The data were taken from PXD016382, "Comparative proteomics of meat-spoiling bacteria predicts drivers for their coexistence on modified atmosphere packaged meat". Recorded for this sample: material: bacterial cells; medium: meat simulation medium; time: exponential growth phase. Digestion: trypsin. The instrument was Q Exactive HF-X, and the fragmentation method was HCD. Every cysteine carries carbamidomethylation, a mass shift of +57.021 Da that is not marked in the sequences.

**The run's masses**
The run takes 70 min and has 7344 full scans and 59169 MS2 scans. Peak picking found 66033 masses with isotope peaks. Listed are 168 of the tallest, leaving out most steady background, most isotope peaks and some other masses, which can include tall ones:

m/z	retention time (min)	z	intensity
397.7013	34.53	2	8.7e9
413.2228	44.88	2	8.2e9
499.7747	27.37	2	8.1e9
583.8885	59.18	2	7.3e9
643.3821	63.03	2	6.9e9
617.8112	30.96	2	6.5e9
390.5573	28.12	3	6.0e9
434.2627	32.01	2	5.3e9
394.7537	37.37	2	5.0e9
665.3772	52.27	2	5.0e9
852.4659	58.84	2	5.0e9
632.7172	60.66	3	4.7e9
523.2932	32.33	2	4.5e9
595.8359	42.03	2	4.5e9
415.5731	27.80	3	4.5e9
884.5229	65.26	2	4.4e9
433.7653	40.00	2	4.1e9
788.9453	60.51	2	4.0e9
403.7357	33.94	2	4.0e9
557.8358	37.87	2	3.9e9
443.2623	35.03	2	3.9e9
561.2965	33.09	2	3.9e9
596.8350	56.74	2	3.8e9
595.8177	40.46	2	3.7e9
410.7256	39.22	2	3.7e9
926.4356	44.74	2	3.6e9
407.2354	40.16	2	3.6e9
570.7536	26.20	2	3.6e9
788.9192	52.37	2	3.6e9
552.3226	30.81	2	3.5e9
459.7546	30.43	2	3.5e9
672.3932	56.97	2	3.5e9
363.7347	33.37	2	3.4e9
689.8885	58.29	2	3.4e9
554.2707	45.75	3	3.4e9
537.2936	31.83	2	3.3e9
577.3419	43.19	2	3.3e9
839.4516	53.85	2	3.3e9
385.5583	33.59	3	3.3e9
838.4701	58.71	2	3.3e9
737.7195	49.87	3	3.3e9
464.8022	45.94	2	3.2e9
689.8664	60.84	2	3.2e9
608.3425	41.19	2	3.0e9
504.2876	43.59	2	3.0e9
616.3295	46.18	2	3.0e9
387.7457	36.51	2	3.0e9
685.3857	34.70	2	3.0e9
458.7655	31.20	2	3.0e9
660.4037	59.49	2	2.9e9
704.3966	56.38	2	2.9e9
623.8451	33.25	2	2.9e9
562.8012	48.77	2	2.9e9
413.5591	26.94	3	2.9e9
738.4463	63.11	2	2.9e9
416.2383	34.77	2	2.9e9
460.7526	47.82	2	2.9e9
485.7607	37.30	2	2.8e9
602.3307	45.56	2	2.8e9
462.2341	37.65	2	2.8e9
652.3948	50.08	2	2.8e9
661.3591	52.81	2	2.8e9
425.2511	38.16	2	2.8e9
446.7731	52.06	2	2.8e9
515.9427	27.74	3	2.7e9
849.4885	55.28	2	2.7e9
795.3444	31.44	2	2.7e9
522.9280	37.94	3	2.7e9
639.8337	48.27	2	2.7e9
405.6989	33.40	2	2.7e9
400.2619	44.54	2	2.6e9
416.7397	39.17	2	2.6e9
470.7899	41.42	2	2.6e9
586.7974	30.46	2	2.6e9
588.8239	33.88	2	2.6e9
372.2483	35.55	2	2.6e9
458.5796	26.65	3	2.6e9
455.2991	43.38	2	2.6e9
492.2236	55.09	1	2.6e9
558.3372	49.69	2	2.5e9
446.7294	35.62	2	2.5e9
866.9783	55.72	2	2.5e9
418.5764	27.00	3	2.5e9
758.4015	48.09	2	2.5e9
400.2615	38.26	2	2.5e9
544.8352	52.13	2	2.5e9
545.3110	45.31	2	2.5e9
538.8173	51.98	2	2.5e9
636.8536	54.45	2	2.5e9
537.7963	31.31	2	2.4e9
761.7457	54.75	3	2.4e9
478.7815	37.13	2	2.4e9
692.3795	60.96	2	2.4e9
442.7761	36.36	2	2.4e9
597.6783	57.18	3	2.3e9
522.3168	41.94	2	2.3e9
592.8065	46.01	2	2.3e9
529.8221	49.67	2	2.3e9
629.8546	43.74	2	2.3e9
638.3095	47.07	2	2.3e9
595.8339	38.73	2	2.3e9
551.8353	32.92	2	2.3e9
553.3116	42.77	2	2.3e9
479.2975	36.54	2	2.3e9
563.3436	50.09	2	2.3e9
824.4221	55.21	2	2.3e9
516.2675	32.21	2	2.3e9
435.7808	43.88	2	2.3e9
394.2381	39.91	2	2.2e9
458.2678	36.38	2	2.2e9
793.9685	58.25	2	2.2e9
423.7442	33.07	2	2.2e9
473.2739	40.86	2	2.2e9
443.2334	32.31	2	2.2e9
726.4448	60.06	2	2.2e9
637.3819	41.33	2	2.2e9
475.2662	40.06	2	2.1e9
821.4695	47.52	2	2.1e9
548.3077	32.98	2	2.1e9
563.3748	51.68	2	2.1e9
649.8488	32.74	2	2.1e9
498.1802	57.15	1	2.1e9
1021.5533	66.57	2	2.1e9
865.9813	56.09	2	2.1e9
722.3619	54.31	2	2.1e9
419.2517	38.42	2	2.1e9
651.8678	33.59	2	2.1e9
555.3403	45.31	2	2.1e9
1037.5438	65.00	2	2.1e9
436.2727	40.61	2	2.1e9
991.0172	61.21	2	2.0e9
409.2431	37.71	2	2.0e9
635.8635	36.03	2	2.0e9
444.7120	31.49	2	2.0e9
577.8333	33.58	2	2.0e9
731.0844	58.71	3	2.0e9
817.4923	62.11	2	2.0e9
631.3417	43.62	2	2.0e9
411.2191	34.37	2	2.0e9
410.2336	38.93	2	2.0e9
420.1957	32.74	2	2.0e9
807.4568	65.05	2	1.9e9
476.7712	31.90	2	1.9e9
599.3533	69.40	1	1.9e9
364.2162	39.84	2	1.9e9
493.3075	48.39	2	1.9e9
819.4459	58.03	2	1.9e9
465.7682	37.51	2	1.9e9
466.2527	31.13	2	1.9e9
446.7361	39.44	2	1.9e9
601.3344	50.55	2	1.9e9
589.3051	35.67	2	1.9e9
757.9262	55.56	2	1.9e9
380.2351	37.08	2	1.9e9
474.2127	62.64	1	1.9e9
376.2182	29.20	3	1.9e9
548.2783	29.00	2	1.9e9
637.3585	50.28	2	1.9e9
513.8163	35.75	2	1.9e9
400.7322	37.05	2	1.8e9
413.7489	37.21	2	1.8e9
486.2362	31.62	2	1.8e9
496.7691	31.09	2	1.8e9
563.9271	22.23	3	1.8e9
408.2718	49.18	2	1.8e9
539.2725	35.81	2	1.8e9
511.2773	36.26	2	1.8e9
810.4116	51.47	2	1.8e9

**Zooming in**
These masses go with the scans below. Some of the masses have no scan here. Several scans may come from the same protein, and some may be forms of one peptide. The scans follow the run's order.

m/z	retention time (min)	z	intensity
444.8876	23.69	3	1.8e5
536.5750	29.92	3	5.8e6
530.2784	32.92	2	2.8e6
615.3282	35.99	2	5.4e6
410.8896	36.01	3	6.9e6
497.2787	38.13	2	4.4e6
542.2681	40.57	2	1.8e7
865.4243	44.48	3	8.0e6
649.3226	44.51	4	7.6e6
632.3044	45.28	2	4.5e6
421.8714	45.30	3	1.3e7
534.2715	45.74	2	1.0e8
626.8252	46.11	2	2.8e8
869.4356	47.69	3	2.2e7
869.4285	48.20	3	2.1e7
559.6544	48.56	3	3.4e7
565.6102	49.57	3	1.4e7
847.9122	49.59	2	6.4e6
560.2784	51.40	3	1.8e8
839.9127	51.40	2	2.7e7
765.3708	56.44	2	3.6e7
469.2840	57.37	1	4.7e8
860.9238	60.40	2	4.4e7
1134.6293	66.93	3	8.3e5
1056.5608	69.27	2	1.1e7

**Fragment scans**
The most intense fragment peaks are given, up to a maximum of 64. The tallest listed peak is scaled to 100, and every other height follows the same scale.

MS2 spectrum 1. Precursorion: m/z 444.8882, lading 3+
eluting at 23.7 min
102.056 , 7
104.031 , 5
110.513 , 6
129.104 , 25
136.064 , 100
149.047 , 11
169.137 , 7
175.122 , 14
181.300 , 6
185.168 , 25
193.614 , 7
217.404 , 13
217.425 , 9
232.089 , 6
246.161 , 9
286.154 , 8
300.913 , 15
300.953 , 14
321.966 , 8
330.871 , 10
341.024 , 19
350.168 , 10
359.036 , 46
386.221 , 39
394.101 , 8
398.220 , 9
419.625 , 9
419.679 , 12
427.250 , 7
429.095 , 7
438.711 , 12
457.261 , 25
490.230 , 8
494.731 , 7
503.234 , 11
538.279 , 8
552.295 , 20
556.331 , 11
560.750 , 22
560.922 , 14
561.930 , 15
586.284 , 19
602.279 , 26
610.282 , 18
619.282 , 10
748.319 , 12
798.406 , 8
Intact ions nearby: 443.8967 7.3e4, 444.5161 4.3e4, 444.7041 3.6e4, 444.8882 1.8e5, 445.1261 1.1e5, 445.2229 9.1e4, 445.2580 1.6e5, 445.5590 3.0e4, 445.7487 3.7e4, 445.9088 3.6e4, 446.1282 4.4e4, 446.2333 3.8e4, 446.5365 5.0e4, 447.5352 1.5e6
Peak annotations:
ion	m/z
y1	175.122
y2	246.161
y4	490.230
y5	619.282
y6	748.319
y7++	438.711
y8++	503.234
y9++	560.750
y10++	610.282
a2	185.168
immonium E	102.056
Match: IVDEKEEDEAR (confident, 99%)

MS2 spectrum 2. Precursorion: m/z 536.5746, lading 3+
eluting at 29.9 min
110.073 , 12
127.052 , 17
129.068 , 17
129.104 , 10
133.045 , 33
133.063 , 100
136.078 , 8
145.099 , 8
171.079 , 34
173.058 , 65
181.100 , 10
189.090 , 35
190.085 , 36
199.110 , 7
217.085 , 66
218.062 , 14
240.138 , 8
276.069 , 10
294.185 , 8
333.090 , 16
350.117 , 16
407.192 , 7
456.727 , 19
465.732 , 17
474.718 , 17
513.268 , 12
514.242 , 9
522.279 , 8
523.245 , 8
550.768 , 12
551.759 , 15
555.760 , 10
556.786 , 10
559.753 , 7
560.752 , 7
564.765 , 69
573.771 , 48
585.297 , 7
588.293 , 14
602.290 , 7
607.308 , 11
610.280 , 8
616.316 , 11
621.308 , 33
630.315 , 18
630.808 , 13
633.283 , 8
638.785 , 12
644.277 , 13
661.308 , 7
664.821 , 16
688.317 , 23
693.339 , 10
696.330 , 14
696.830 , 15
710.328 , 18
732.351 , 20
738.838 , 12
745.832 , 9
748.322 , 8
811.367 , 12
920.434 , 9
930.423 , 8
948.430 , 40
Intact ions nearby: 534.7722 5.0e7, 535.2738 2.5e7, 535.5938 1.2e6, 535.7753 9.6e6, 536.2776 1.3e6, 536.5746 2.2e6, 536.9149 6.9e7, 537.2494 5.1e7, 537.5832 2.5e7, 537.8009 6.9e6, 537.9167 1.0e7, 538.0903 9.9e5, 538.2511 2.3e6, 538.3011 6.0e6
Peak annotations:
ion	m/z
y6	748.322
y9++	560.752
y10++	610.280
b2	276.069
a1	133.045
Match: CDIVDEKEEDEAR (tentative, 40%)

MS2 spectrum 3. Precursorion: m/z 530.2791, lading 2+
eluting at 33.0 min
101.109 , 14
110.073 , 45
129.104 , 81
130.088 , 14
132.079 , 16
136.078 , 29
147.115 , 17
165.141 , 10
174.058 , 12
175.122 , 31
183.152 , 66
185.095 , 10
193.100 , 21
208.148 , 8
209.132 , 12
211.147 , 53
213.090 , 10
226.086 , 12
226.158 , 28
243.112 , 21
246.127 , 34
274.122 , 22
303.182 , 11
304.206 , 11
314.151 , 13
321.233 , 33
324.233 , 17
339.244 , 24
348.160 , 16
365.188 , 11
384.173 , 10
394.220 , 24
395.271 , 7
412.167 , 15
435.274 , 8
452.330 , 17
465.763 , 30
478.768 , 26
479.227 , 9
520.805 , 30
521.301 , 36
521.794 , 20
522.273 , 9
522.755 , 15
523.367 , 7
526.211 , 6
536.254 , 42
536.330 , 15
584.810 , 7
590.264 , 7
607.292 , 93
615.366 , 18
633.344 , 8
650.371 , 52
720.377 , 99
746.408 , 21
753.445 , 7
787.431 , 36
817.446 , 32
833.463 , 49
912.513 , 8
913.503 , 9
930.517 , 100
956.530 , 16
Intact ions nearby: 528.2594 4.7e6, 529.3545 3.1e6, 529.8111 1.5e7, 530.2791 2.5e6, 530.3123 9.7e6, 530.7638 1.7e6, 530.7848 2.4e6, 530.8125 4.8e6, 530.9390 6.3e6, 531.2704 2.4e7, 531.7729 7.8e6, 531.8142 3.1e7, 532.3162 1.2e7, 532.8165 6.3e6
Peak annotations:
ion	m/z
y1	175.122
y3	303.182
y6	615.366
y7	746.408
y8	817.446
b2	243.112
b3	314.151
b2-NH3	226.086
Match: NQAMAQLAGR (leaning, 75%)

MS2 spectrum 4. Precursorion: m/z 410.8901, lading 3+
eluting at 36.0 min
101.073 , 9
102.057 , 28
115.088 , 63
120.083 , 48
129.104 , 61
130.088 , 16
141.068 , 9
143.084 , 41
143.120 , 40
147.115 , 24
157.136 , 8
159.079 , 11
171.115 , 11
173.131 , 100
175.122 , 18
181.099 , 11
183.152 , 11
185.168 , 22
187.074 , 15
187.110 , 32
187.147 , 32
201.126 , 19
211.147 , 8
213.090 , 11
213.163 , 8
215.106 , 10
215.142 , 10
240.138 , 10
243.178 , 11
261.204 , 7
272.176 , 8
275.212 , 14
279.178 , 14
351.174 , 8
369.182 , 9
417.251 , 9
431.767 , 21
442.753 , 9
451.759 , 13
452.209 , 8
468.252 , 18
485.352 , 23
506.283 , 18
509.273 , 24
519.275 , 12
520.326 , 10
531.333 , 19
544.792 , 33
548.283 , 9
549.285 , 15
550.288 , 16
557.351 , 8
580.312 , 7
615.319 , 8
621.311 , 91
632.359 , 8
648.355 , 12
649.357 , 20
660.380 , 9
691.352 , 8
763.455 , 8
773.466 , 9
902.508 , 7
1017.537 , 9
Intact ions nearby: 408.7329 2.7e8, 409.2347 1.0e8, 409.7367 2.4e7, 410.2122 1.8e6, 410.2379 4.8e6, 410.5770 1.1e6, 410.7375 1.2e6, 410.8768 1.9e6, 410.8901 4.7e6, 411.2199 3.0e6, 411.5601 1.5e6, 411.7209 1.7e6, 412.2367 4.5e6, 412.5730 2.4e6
Peak annotations: none
Match: no reliable match

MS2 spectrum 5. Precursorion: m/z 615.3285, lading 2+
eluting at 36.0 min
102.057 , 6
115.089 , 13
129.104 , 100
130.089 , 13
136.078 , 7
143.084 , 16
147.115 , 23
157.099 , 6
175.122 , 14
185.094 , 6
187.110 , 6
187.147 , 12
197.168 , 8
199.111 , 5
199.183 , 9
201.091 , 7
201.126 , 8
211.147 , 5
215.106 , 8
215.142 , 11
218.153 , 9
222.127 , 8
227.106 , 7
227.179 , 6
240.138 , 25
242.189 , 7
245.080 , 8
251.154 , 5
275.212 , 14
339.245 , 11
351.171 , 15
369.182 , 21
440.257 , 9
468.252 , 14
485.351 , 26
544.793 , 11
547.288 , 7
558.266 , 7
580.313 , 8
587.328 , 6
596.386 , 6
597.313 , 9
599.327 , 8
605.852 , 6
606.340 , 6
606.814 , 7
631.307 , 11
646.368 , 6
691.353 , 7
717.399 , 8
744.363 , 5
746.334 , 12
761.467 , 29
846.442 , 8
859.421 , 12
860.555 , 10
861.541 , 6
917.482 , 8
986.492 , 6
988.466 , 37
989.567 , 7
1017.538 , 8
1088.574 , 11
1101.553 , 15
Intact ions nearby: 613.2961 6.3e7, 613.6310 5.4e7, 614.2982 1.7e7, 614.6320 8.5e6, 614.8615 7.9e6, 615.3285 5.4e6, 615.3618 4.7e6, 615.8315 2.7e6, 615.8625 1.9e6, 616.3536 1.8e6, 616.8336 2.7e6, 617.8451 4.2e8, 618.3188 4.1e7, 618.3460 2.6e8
Peak annotations:
ion	m/z
y1	175.122
y5	631.307
y6	746.334
y7	859.421
y8	988.466
y9	1101.553
b2	242.189
precursor-NH3++	606.814
immonium E	102.057
Match: KIELDMNNPR (confident, 99%)
Probably co-isolated: SPEAEAVAEATR, charge 2, m/z 615.81; its peaks: b2 185.094, y5 547.288, y7 717.399, y8 846.442, y9 917.482

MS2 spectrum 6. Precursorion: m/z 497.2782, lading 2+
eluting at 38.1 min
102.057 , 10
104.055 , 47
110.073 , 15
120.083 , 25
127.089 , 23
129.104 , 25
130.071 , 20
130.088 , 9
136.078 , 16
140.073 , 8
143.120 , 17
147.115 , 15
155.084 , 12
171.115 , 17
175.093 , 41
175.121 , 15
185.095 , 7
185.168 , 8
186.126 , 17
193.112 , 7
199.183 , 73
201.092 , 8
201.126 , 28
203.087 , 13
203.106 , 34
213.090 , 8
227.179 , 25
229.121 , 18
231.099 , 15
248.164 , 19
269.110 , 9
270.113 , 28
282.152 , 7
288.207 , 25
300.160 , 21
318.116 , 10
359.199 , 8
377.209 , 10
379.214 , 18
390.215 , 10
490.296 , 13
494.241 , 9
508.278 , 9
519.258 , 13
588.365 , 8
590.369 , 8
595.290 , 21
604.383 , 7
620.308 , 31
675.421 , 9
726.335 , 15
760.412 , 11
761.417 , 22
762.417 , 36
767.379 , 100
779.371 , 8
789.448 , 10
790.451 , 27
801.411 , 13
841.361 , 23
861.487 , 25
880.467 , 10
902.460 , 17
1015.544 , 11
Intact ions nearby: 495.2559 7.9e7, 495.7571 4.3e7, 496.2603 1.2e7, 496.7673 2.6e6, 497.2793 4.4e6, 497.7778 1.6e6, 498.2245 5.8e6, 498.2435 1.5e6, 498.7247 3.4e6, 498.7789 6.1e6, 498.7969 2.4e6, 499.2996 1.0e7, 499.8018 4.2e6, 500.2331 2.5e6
Peak annotations:
ion	m/z
y1	175.121
y3	390.215
y4	519.258
y5	620.308
y6	767.379
y7	880.467
b2	227.179
a2	199.183
immonium E	102.057
immonium F	120.083
Match: IIFTETNR (confident, 99%)
Probably co-isolated: MADAIIETK, charge 2, m/z 496.27; its peaks: y1 147.115, b2 203.087, y2 248.164, b3 318.116, y3 377.209, y4 490.296, y7 789.448

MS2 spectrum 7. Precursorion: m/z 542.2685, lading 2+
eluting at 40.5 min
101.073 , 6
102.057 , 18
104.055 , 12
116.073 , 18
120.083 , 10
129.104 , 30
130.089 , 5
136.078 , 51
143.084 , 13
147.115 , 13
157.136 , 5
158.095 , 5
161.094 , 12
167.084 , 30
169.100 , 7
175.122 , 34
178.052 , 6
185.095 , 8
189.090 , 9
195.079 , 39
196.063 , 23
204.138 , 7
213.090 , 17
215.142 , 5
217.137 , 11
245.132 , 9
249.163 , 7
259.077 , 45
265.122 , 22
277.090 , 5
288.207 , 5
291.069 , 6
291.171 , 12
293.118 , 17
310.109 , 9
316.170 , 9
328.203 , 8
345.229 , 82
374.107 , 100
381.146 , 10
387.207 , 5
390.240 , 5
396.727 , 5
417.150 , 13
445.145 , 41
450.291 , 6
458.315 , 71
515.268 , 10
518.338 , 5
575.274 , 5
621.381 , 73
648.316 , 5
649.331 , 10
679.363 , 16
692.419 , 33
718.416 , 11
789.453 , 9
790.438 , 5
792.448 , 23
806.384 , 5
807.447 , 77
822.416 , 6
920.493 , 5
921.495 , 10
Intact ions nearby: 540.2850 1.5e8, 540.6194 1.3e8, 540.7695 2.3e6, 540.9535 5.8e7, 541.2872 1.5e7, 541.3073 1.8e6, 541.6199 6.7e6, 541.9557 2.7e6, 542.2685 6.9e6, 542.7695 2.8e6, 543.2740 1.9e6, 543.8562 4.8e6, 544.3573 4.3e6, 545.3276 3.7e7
Peak annotations:
ion	m/z
y1	175.122
y2	288.207
y3	345.229
y4	458.315
y5	621.381
y6	692.419
y7	807.447
b2	277.090
y1-NH3	158.095
y3-NH3	328.203
b2-CH4SO	213.090
b2-H2O	259.077
b3-H2O	374.107
b4-H2O	445.145
a1	102.057
immonium M	104.055
immonium Y	136.078
Match: EM[Oxidation]DAYIGLR (confident, 99%)

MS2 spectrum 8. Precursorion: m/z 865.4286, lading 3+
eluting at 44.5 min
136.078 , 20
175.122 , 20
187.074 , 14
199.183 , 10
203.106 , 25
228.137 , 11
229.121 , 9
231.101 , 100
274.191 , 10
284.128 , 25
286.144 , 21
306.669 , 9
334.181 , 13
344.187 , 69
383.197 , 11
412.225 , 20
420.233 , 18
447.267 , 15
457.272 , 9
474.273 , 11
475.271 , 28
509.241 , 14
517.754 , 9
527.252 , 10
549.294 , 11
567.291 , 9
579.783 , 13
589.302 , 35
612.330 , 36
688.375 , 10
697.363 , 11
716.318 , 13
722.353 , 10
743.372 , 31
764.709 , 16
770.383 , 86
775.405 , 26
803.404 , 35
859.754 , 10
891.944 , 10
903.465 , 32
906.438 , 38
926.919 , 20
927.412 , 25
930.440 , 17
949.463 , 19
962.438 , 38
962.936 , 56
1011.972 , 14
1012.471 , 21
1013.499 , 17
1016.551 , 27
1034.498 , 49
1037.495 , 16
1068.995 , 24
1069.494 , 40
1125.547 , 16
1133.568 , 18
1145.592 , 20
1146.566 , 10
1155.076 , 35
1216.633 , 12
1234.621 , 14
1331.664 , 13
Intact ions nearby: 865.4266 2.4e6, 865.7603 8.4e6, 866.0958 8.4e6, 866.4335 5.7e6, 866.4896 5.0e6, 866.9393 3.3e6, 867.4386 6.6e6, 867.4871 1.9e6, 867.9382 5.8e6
Peak annotations:
ion	m/z
y1	175.122
y2	274.191
y4	475.271
y5	612.330
y5++	306.669
y6	743.372
y7	906.438
y8	1034.498
y8++	517.754
y9	1133.568
y9++	567.291
y10	1234.621
y15++	891.944
y16++	949.463
y17++	1013.499
y20++	1155.076
y20+++	770.383
y21+++	803.404
b2	187.074
b3	286.144
b4	383.197
b7	697.363
y8-NH3++	509.241
y20-NH3++	1146.566
b14-H2O++	722.353
precursor-NH3+++	859.754
internal-PAD	284.128
internal-GIY	334.181
internal-PADK	412.225
internal-PADKN[Deamidated]	527.252
immonium Y	136.078
Match: ADVPADKN[Deamidated]GIYSQTVQYMHSNVR (confident, 98%)

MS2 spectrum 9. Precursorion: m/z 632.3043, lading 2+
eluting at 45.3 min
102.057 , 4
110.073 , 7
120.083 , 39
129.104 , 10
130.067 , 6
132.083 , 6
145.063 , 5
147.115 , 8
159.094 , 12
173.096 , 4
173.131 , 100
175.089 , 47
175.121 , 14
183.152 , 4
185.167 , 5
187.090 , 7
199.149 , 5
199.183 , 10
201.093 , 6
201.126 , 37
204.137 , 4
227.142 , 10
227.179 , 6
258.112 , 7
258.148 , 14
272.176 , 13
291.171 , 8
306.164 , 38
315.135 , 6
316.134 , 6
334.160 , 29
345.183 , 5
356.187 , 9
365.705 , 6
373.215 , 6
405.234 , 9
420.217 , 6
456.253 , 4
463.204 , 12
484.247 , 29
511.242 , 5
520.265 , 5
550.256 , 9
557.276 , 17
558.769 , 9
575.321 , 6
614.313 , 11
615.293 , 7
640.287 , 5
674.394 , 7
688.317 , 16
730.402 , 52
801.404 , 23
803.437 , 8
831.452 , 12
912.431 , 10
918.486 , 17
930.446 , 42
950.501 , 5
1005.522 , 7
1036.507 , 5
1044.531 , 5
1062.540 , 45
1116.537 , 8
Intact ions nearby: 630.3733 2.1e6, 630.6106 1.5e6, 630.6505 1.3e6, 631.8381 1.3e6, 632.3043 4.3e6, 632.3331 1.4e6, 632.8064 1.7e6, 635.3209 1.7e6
Peak annotations:
ion	m/z
y1	147.115
y2	204.137
y3	291.171
y4	420.217
y5	557.276
y6	688.317
y7	801.404
y8	930.446
y9	1116.537
y9++	558.769
b2	334.160
b3	463.204
y1-H2O	129.104
y8-H2O	912.431
y9-NH3++	550.256
a2	306.164
internal-ELMH	511.242
immonium E	102.057
immonium H	110.073
immonium F	120.083
immonium W	159.094
Match: FWELMHESGK (confident, 99%)

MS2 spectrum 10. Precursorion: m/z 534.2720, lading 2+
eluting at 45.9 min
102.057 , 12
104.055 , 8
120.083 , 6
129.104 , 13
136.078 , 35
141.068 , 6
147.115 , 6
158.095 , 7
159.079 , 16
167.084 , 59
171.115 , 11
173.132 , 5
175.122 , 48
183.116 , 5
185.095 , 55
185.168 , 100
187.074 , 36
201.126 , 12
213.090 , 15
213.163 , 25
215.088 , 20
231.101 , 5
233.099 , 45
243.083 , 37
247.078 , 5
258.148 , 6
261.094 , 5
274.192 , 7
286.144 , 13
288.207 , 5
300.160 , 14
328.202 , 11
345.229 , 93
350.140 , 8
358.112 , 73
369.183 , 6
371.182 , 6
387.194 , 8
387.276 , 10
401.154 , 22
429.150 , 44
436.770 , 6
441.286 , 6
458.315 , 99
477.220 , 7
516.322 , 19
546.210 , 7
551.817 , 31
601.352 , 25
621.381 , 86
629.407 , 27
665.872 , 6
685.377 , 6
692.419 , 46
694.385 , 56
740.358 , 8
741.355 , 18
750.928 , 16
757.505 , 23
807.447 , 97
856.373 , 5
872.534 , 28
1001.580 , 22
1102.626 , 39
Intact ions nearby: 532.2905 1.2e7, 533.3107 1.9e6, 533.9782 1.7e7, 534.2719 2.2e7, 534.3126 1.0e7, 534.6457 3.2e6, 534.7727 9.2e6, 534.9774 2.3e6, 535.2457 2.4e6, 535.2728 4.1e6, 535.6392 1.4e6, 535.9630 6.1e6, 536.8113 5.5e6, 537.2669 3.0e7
Relative to scan 7, the neutral mass is about 15.99 Da lighter. Recurring here: scan 7's y1, y2, y3, y4, y5, y6 and y7. Shifted by that mass: scan 7's b2 to 261.094.
Peak annotations:
ion	m/z
y1	175.122
y2	288.207
y3	345.229
y4	458.315
y5	621.381
y6	692.419
y7	807.447
b2	261.094
y1-NH3	158.095
y3-NH3	328.202
y4-NH3	441.286
b2-H2O	243.083
b3-H2O	358.112
b4-H2O	429.150
a1	102.057
a2	233.099
internal-DA-CO	159.079
internal-IG	171.115
internal-DA	187.074
internal-MD	247.078
internal-DAY	350.140
immonium M	104.055
immonium Y	136.078
Match: EMDAYIGLR (confident, 99%)
Probably co-isolated: VLGEVTEDKLEIVR, charge 3, m/z 533.98; its peaks: b2 213.163, y2 274.192, y3 387.276, y4 516.322, y5 629.407, y6 757.505, y7 872.534, y8 1001.580, y9 1102.626

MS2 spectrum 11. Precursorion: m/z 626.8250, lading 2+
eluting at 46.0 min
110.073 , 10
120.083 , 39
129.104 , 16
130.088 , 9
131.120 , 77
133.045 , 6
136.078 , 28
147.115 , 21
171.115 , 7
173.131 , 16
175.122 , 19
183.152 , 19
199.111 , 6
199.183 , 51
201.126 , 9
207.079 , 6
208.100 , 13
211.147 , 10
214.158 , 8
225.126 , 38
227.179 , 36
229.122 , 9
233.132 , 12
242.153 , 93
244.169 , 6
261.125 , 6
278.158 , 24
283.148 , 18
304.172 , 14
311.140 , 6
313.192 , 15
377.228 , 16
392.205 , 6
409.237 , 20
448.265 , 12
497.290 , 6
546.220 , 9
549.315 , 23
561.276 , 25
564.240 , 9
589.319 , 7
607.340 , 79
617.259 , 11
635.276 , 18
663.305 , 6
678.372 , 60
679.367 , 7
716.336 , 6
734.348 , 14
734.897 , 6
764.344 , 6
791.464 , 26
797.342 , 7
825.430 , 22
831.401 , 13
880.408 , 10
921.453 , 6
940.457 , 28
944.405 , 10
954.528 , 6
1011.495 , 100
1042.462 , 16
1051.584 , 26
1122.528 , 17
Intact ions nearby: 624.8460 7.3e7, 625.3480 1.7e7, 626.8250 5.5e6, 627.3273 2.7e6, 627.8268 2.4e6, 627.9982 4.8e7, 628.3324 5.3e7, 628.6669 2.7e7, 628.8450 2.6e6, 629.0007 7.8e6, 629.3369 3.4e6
Peak annotations:
ion	m/z
y1	147.115
y2	278.158
y3	377.228
y4	448.265
y5	549.315
y7	825.430
y8	940.457
y9	1011.495
b2	242.153
b3	313.192
y1-H2O	129.104
y1-NH3	130.088
y10-NH3	1122.528
y10-H2O++	561.276
b2-NH3	225.126
a2	214.158
immonium F	120.083
Match: LQADFETAVMK (confident, 99%)

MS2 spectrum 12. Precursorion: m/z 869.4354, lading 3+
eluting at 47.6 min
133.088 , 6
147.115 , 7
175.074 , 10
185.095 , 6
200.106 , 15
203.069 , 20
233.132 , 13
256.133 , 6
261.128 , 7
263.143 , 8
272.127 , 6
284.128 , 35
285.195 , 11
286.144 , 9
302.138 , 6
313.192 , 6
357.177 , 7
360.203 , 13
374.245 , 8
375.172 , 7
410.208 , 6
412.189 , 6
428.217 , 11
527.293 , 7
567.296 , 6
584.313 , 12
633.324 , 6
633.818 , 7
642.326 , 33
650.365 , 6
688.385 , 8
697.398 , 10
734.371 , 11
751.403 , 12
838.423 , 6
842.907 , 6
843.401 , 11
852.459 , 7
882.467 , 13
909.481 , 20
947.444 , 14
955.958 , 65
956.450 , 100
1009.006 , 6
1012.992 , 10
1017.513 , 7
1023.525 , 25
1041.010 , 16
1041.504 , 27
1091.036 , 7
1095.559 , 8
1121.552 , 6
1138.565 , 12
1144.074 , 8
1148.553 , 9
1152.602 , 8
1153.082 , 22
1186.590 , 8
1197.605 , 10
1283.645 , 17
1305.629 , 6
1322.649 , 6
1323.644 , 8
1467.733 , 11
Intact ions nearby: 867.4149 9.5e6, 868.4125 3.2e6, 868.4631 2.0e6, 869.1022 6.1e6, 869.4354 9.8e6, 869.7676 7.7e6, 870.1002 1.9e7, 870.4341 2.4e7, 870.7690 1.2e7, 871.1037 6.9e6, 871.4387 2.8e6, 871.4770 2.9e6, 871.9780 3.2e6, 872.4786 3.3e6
Peak annotations:
ion	m/z
y1	147.115
y3	374.245
y5	650.365
y6	751.403
y7	852.459
y8	909.481
y9	1023.525
y10	1186.590
y11	1283.645
y11++	642.326
y13	1467.733
y13++	734.371
y18++	1017.513
y20++	1095.559
b2	203.069
b3	302.138
b11	1138.565
b13	1322.649
y11-NH3++	633.818
y18-NH3++	1009.006
y21-NH3++	1144.074
b3-H2O	284.128
b13-NH3	1305.629
a2	175.074
internal-TPS	286.144
internal-PYN	375.172
b13 isotope	1323.644
Match: DSVNGVLTHNTPSPYNGTTFENIK with an M+1 precursor (fairly confident, 95%); alternatively DSVN[Deamidated]GVLTHNTPSPYNGTTFENIK (doubtful, 5%)
The extra dalton could be deamidation or an isotope peak.

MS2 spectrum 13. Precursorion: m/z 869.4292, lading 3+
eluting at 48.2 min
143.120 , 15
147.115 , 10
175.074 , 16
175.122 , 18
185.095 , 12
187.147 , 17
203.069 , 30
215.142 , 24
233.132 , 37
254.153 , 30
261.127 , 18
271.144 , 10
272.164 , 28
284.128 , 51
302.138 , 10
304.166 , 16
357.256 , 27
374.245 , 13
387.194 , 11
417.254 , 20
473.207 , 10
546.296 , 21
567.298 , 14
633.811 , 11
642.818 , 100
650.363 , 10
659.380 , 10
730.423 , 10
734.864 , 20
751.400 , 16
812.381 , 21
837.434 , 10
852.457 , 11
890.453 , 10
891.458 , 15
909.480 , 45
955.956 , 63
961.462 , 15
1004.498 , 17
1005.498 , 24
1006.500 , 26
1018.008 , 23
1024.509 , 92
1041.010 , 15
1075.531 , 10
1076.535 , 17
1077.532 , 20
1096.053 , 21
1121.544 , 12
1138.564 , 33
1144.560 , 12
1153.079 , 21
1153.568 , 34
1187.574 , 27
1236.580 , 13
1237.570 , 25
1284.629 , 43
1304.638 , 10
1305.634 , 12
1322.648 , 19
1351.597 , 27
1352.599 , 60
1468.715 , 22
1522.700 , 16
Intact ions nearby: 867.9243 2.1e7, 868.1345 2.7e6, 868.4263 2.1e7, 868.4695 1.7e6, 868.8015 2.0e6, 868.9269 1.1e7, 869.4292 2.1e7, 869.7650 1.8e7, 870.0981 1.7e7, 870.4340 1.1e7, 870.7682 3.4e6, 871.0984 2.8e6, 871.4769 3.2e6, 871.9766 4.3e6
Peak annotations:
ion	m/z
y1	147.115
y3	374.245
y5	650.363
y7	852.457
y8	909.480
y9	1024.509
y10	1187.574
y11	1284.629
y11++	642.818
y13	1468.715
y13++	734.864
y17++	961.462
y18++	1018.008
y20++	1096.053
y21++	1153.079
b2	203.069
b3	302.138
b5	473.207
b11	1138.564
b13	1322.648
y9-H2O	1006.500
y11-H2O++	633.811
y21-NH3++	1144.560
b3-H2O	284.128
b11-NH3	1121.544
b13-H2O	1304.638
b13-NH3	1305.634
a2	175.074
internal-PS	185.095
internal-LT-CO	187.147
internal-LT	215.142
internal-PY-CO	233.132
internal-PY	261.127
internal-VNG	271.144
Match: DSVNGVLTHNTPSPYN[Deamidated]GTTFENIK (confident, 99%)

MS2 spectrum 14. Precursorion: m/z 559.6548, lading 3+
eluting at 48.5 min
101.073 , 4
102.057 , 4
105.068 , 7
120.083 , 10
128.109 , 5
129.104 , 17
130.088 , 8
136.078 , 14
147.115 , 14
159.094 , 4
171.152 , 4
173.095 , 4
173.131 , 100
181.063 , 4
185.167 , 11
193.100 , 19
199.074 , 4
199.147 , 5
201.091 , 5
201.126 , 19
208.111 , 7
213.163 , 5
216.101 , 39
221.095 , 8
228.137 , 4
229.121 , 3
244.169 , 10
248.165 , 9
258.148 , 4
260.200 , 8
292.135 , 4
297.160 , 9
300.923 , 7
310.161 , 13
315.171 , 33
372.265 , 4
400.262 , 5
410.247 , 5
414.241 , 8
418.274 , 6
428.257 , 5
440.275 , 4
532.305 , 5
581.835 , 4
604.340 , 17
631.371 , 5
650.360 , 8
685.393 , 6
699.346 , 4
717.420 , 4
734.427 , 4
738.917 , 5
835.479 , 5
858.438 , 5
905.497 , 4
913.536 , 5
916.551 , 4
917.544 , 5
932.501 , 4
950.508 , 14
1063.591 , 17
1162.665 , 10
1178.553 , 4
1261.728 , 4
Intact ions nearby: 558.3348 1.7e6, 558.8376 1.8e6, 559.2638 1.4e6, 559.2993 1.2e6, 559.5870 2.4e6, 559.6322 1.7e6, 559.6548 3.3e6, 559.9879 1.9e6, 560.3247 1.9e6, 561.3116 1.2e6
Peak annotations:
ion	m/z
y1	147.115
y2	244.169
y3	372.265
y6	734.427
y7	835.479
y8	950.508
y9	1063.591
y9++	532.305
y10	1162.665
y10++	581.835
y11	1261.728
y11++	631.371
y13++	738.917
b2	201.126
y1-H2O	129.104
y1-NH3	130.088
y8-H2O	932.501
a2	173.131
internal-SQV-H2O	297.160
internal-SQV	315.171
internal-SQVV	414.241
internal-ISQV	428.257
immonium Q	101.073
immonium F	120.083
Match: SISQVVIDTTNFKPK (confident, 99%)

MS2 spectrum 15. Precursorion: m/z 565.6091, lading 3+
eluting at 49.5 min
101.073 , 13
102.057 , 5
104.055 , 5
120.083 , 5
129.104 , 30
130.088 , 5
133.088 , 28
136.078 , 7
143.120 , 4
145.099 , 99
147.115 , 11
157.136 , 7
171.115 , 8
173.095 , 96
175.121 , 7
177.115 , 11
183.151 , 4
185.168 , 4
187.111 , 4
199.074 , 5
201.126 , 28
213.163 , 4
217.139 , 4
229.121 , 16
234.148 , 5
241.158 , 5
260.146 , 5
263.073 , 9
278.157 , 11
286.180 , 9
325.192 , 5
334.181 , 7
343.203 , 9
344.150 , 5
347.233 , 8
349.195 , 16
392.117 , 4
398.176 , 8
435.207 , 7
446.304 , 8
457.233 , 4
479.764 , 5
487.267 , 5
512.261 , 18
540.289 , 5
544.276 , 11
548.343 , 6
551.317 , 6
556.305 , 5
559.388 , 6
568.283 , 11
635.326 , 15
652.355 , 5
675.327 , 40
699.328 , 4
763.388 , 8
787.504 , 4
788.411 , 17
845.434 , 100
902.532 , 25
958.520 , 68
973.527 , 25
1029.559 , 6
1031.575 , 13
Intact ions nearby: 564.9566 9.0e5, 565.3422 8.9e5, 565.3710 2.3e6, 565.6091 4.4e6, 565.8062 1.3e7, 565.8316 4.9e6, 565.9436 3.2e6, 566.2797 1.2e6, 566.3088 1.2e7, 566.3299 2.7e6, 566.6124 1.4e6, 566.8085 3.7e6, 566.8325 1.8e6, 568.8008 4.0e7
Peak annotations:
ion	m/z
y1	175.121
y3	435.207
y5	635.326
y6	763.388
y8	973.527
y8++	487.267
y9++	551.317
y11++	652.355
b2	263.073
b3	392.117
b2-CH4SO	199.074
precursor-CH4SO+++	544.276
immonium Q	101.073
immonium E	102.057
immonium M	104.055
Match: M[Oxidation]DEAMKPLQSLMER (fairly confident, 90%)
Probably co-isolated: TALGIYYAMK, charge 2, m/z 565.81; its peaks: y1 147.115, b2 173.095, y2 278.157, b3 286.180, b4 343.203, y3 349.195, y4 512.261, y5 675.327, y6 788.411, y7 845.434, y8 958.520, y9 1029.559

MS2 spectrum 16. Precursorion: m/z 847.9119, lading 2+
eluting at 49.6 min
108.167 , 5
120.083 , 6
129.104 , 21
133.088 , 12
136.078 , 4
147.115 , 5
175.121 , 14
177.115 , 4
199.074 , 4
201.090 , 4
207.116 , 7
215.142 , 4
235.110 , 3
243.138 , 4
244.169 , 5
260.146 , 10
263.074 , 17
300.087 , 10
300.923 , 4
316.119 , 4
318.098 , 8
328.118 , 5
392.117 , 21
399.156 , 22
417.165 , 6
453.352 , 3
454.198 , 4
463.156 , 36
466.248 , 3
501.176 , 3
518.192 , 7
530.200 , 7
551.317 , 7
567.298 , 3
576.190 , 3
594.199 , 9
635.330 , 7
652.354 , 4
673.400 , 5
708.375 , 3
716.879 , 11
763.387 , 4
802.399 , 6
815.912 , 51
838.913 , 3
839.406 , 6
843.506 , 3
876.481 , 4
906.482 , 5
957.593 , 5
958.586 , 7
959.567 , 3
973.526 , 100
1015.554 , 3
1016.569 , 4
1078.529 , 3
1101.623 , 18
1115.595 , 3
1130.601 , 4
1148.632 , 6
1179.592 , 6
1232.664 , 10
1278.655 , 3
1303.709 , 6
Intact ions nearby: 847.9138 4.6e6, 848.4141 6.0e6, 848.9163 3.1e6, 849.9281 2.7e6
Same neutral mass as scan 15, in a different charge state and at about the same time. Shared peaks include scan 15's b2, b3, y1, y5, y6, y8, y9++ and y11++.
Peak annotations:
ion	m/z
y1	175.121
y5	635.330
y6	763.387
y7	876.481
y8	973.526
y9	1101.623
y9++	551.317
y10	1232.664
y11	1303.709
y11++	652.354
y12++	716.879
b2	263.074
b3	392.117
b4	463.156
b5	594.199
b2-CH4SO	199.074
b3-CH4SO	328.118
b4-CH4SO	399.156
b5-CH4SO	530.200
b5-H2O	576.190
precursor-CH4SO++	815.912
precursor-H2O++	838.913
internal-EA	201.090
internal-MK	260.146
internal-DEA	316.119
Match: M[Oxidation]DEAMKPLQSLMER (confident, 99%)

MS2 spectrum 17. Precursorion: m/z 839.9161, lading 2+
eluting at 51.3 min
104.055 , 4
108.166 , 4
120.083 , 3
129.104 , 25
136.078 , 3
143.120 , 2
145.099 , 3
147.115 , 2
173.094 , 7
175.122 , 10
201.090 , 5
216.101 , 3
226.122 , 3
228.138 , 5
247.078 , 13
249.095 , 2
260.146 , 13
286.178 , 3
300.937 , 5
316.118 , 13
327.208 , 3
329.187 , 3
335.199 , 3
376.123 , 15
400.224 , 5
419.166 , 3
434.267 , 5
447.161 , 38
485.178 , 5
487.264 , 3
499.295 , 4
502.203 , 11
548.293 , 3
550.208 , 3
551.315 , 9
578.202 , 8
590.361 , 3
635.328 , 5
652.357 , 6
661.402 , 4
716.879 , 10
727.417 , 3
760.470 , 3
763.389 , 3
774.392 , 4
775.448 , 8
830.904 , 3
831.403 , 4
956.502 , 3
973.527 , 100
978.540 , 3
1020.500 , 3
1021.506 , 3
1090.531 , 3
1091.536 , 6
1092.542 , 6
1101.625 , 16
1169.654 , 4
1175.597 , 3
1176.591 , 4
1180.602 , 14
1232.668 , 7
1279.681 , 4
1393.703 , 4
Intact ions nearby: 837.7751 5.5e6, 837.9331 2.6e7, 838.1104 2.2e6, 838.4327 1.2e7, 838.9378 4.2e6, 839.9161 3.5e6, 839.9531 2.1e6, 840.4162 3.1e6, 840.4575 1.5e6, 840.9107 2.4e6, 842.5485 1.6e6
Compared with scan 15, this peptide measures about 15.99 Da lighter. The peaks in common include scan 15's y1, y5, y6, y8, y8++, y9++ and y11++. Shifted by that mass: scan 15's b2 to 247.078, b3 to 376.123.
Peak annotations:
ion	m/z
y1	175.122
y4	548.293
y5	635.328
y6	763.389
y8	973.527
y8++	487.264
y9	1101.625
y9++	551.315
y10	1232.668
y11++	652.357
y12++	716.879
y13++	774.392
b2	247.078
b3	376.123
b4	447.161
b5	578.202
y8-NH3	956.502
a4	419.166
a5	550.208
precursor-H2O++	830.904
precursor-NH3++	831.403
internal-EA	201.090
internal-QS	216.101
internal-MK	260.146
internal-DEA	316.118
internal-LQS	329.187
immonium M	104.055
Match: MDEAMKPLQSLMER (confident, 99%)
Probably co-isolated: TALNVSDSMVAGVVTSK, charge 2, m/z 839.95; its peaks: y1 147.115, b2 173.094, b3 286.178, y3 335.199, b4 400.224, y4 434.267, b5 499.295, y6 590.361, y7 661.402, y8 760.470, y10 978.540, y12 1180.602, y13 1279.681

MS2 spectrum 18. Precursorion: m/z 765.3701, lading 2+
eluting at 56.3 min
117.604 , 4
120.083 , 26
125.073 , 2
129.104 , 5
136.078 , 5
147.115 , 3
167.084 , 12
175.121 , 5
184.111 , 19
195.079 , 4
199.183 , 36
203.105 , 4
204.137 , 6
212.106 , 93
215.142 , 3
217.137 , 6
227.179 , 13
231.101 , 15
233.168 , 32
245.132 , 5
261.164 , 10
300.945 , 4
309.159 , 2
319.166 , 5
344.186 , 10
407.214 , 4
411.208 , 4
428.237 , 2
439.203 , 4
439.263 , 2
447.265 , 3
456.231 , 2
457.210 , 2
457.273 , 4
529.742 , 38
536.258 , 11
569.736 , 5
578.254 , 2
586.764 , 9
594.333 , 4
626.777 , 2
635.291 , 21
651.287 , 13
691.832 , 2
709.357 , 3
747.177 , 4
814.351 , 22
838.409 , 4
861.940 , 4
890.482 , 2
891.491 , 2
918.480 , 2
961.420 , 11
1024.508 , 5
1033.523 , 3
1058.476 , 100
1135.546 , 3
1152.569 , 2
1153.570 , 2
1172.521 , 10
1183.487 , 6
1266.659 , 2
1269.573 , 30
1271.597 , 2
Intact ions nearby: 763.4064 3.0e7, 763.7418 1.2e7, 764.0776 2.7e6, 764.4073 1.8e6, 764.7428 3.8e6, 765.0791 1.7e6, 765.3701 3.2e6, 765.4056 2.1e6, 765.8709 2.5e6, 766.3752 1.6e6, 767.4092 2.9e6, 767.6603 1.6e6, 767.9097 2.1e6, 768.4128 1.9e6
Peak annotations:
ion	m/z
y1	175.121
y3	407.214
y4	536.258
y5	651.287
y6	814.351
y7	961.420
y8	1058.476
y8++	529.742
y9	1172.521
y9++	586.764
y10	1269.573
y10++	635.291
y11++	691.832
b2	261.164
y9-NH3++	578.254
y10-NH3++	626.777
a2	233.168
internal-PN-CO	184.111
internal-ET-CO	203.105
internal-PN	212.106
internal-PF-CO	217.137
internal-ET	231.101
internal-PF	245.132
internal-PNP	309.159
internal-PNPF	456.231
immonium F	120.083
immonium Y	136.078
Match: FLPNPFYDETMR (confident, 99%)

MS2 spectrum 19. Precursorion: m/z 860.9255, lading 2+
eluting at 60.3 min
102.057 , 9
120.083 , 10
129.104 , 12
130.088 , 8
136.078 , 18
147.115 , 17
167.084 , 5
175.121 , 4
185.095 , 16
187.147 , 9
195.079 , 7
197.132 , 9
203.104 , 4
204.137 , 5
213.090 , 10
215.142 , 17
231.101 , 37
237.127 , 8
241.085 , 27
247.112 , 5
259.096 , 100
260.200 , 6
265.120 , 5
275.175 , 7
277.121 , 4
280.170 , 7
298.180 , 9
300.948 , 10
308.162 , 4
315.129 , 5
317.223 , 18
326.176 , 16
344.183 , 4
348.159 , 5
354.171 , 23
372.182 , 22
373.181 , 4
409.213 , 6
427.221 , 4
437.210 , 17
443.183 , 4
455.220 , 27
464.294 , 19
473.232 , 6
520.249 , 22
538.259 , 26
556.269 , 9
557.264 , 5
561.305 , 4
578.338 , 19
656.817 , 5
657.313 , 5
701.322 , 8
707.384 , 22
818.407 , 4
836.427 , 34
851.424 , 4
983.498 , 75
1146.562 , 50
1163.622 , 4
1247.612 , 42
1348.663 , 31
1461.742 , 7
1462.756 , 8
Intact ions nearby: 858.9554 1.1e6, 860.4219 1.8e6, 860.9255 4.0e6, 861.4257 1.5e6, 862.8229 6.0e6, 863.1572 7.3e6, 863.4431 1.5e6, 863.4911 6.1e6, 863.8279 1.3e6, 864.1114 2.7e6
Peak annotations: none
Match: no confident match

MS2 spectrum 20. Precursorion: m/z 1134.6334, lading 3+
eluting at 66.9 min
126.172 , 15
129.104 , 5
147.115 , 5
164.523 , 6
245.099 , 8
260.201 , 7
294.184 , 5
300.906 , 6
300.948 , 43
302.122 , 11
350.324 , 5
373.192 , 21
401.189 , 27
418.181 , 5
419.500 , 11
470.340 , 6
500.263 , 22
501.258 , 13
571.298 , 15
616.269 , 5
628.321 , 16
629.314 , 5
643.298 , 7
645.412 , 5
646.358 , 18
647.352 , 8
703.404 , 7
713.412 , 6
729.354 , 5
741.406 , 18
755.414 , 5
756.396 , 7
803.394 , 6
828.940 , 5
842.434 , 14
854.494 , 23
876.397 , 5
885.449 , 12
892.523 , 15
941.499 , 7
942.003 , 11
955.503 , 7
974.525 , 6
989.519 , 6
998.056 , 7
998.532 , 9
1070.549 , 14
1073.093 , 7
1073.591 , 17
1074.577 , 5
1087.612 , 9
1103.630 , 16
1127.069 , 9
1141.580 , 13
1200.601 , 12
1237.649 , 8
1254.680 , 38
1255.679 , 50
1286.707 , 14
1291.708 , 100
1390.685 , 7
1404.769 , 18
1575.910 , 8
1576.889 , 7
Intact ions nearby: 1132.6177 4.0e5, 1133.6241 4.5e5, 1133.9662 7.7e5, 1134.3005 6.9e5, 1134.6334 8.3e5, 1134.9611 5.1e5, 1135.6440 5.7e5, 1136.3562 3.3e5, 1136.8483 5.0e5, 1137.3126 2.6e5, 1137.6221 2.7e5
Peak annotations: none
Match: not identified

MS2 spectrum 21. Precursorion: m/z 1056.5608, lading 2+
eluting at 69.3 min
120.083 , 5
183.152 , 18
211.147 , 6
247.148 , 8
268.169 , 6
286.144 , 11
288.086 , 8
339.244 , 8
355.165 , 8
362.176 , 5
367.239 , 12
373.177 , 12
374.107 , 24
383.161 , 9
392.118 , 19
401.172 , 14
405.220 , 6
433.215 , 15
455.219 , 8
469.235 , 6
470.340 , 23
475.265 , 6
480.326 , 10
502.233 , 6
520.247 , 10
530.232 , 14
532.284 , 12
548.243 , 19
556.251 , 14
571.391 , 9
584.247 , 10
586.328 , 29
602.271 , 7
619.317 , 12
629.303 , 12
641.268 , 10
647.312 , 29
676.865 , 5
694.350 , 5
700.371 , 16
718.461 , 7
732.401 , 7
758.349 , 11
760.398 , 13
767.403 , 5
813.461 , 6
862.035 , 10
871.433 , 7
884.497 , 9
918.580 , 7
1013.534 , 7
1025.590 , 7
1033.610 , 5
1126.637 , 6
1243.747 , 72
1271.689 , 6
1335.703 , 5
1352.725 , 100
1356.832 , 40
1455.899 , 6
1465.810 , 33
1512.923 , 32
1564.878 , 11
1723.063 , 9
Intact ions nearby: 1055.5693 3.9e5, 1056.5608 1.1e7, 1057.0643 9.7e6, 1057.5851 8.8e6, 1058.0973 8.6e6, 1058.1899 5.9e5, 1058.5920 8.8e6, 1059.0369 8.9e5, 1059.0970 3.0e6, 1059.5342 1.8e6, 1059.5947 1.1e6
Peak annotations:
ion	m/z
y5	586.328
y6	700.371
y7	813.461
y8	884.497
y9	1013.534
y12	1352.725
y12++	676.865
y13	1465.810
y14	1564.878
b3	288.086
b4	401.172
b5	548.243
b6	647.312
b7	760.398
y12-NH3	1335.703
b4-H2O	383.161
b5-H2O	530.232
b6-H2O	629.303
a4	373.177
a5	520.247
a6	619.317
a7	732.401
internal-LP-CO	183.152
internal-LP	211.147
internal-FV	247.148
internal-N[Deamidated]GL	286.144
internal-N[Deamidated]GLF	433.215
internal-PELE	469.235
immonium F	120.083
Match: DN[Deamidated]GLFVLPELEALNPDNLK (fairly confident, 95%)

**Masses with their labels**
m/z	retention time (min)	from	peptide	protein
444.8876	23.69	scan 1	IVDEKEEDEAR	ParB/Sulfiredoxin domain-containing protein (A0A2X0QEM9)
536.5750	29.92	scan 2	CDIVDEKEEDEAR (only a guess)	ParB/Sulfiredoxin domain-containing protein (A0A2X0QEM9), if the peptide is right
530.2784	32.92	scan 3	NQAMAQLAGR (uncertain)	Aminopeptidase (A0A1D2L015), if the peptide is right
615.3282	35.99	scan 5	KIELDMNNPR	ParB/Sulfiredoxin domain-containing protein (A0A2X0QEM9)
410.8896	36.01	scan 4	unassigned	-
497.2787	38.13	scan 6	IIFTETNR	ParB/Sulfiredoxin domain-containing protein (A0A2X0QEM9)
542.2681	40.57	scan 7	EM[Oxidation]DAYIGLR	Aminopeptidase (A0A1D2L015)
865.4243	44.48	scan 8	ADVPADKN[Deamidated]GIYSQTVQYMHSNVR	Aminopeptidase (A0A1D2L015)
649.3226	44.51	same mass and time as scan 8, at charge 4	ADVPADKN[Deamidated]GIYSQTVQYMHSNVR	Aminopeptidase (A0A1D2L015)
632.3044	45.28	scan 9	FWELMHESGK	yvcJ
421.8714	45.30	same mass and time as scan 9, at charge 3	FWELMHESGK	yvcJ
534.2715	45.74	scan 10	EMDAYIGLR	Aminopeptidase (A0A1D2L015)
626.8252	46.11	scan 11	LQADFETAVMK	Aminopeptidase (A0A1D2L015)
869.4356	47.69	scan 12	DSVNGVLTHNTPSPYNGTTFENIK with an M+1 precursor	Aminopeptidase (A0A1D2L015)
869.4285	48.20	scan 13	DSVNGVLTHNTPSPYN[Deamidated]GTTFENIK	Aminopeptidase (A0A1D2L015)
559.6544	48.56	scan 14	SISQVVIDTTNFKPK	yvcJ
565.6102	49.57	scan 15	M[Oxidation]DEAMKPLQSLMER	Aminopeptidase (A0A1D2L015)
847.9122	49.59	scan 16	M[Oxidation]DEAMKPLQSLMER	Aminopeptidase (A0A1D2L015)
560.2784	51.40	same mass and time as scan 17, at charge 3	MDEAMKPLQSLMER	Aminopeptidase (A0A1D2L015)
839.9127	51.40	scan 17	MDEAMKPLQSLMER	Aminopeptidase (A0A1D2L015)
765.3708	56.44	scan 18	FLPNPFYDETMR	yvcJ
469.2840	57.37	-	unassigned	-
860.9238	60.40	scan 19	unassigned	-
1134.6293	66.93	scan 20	unassigned	-
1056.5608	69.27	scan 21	DN[Deamidated]GLFVLPELEALNPDNLK	Aminopeptidase (A0A1D2L015)

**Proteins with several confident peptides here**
- Scans 1, 5 and 6: 3 peptides of ParB/Sulfiredoxin domain-containing protein (BTBSAS_110072, A0A2X0QEM9). These scans cover residues 11-20, 88-95 and 118-128 of its 329 residues. Scan 2 may belong here too.
- Scans 7, 8, 10, 11, 12, 13, 15, 16, 17 and 21: 6 peptides of Aminopeptidase (BTBSAS_200005, A0A1D2L015). These scans cover residues 76-95, 104-126, 168-181, 224-247 and 353-371 of its 371 residues. Scan 3 may belong here too.
- Scans 9, 14 and 18: 3 peptides of GTPase possibly involved in regulator sRNA degradation (yvcJ, A0A2X0QHX9). These scans cover residues 46-55, 135-149 and 192-203 of its 291 residues.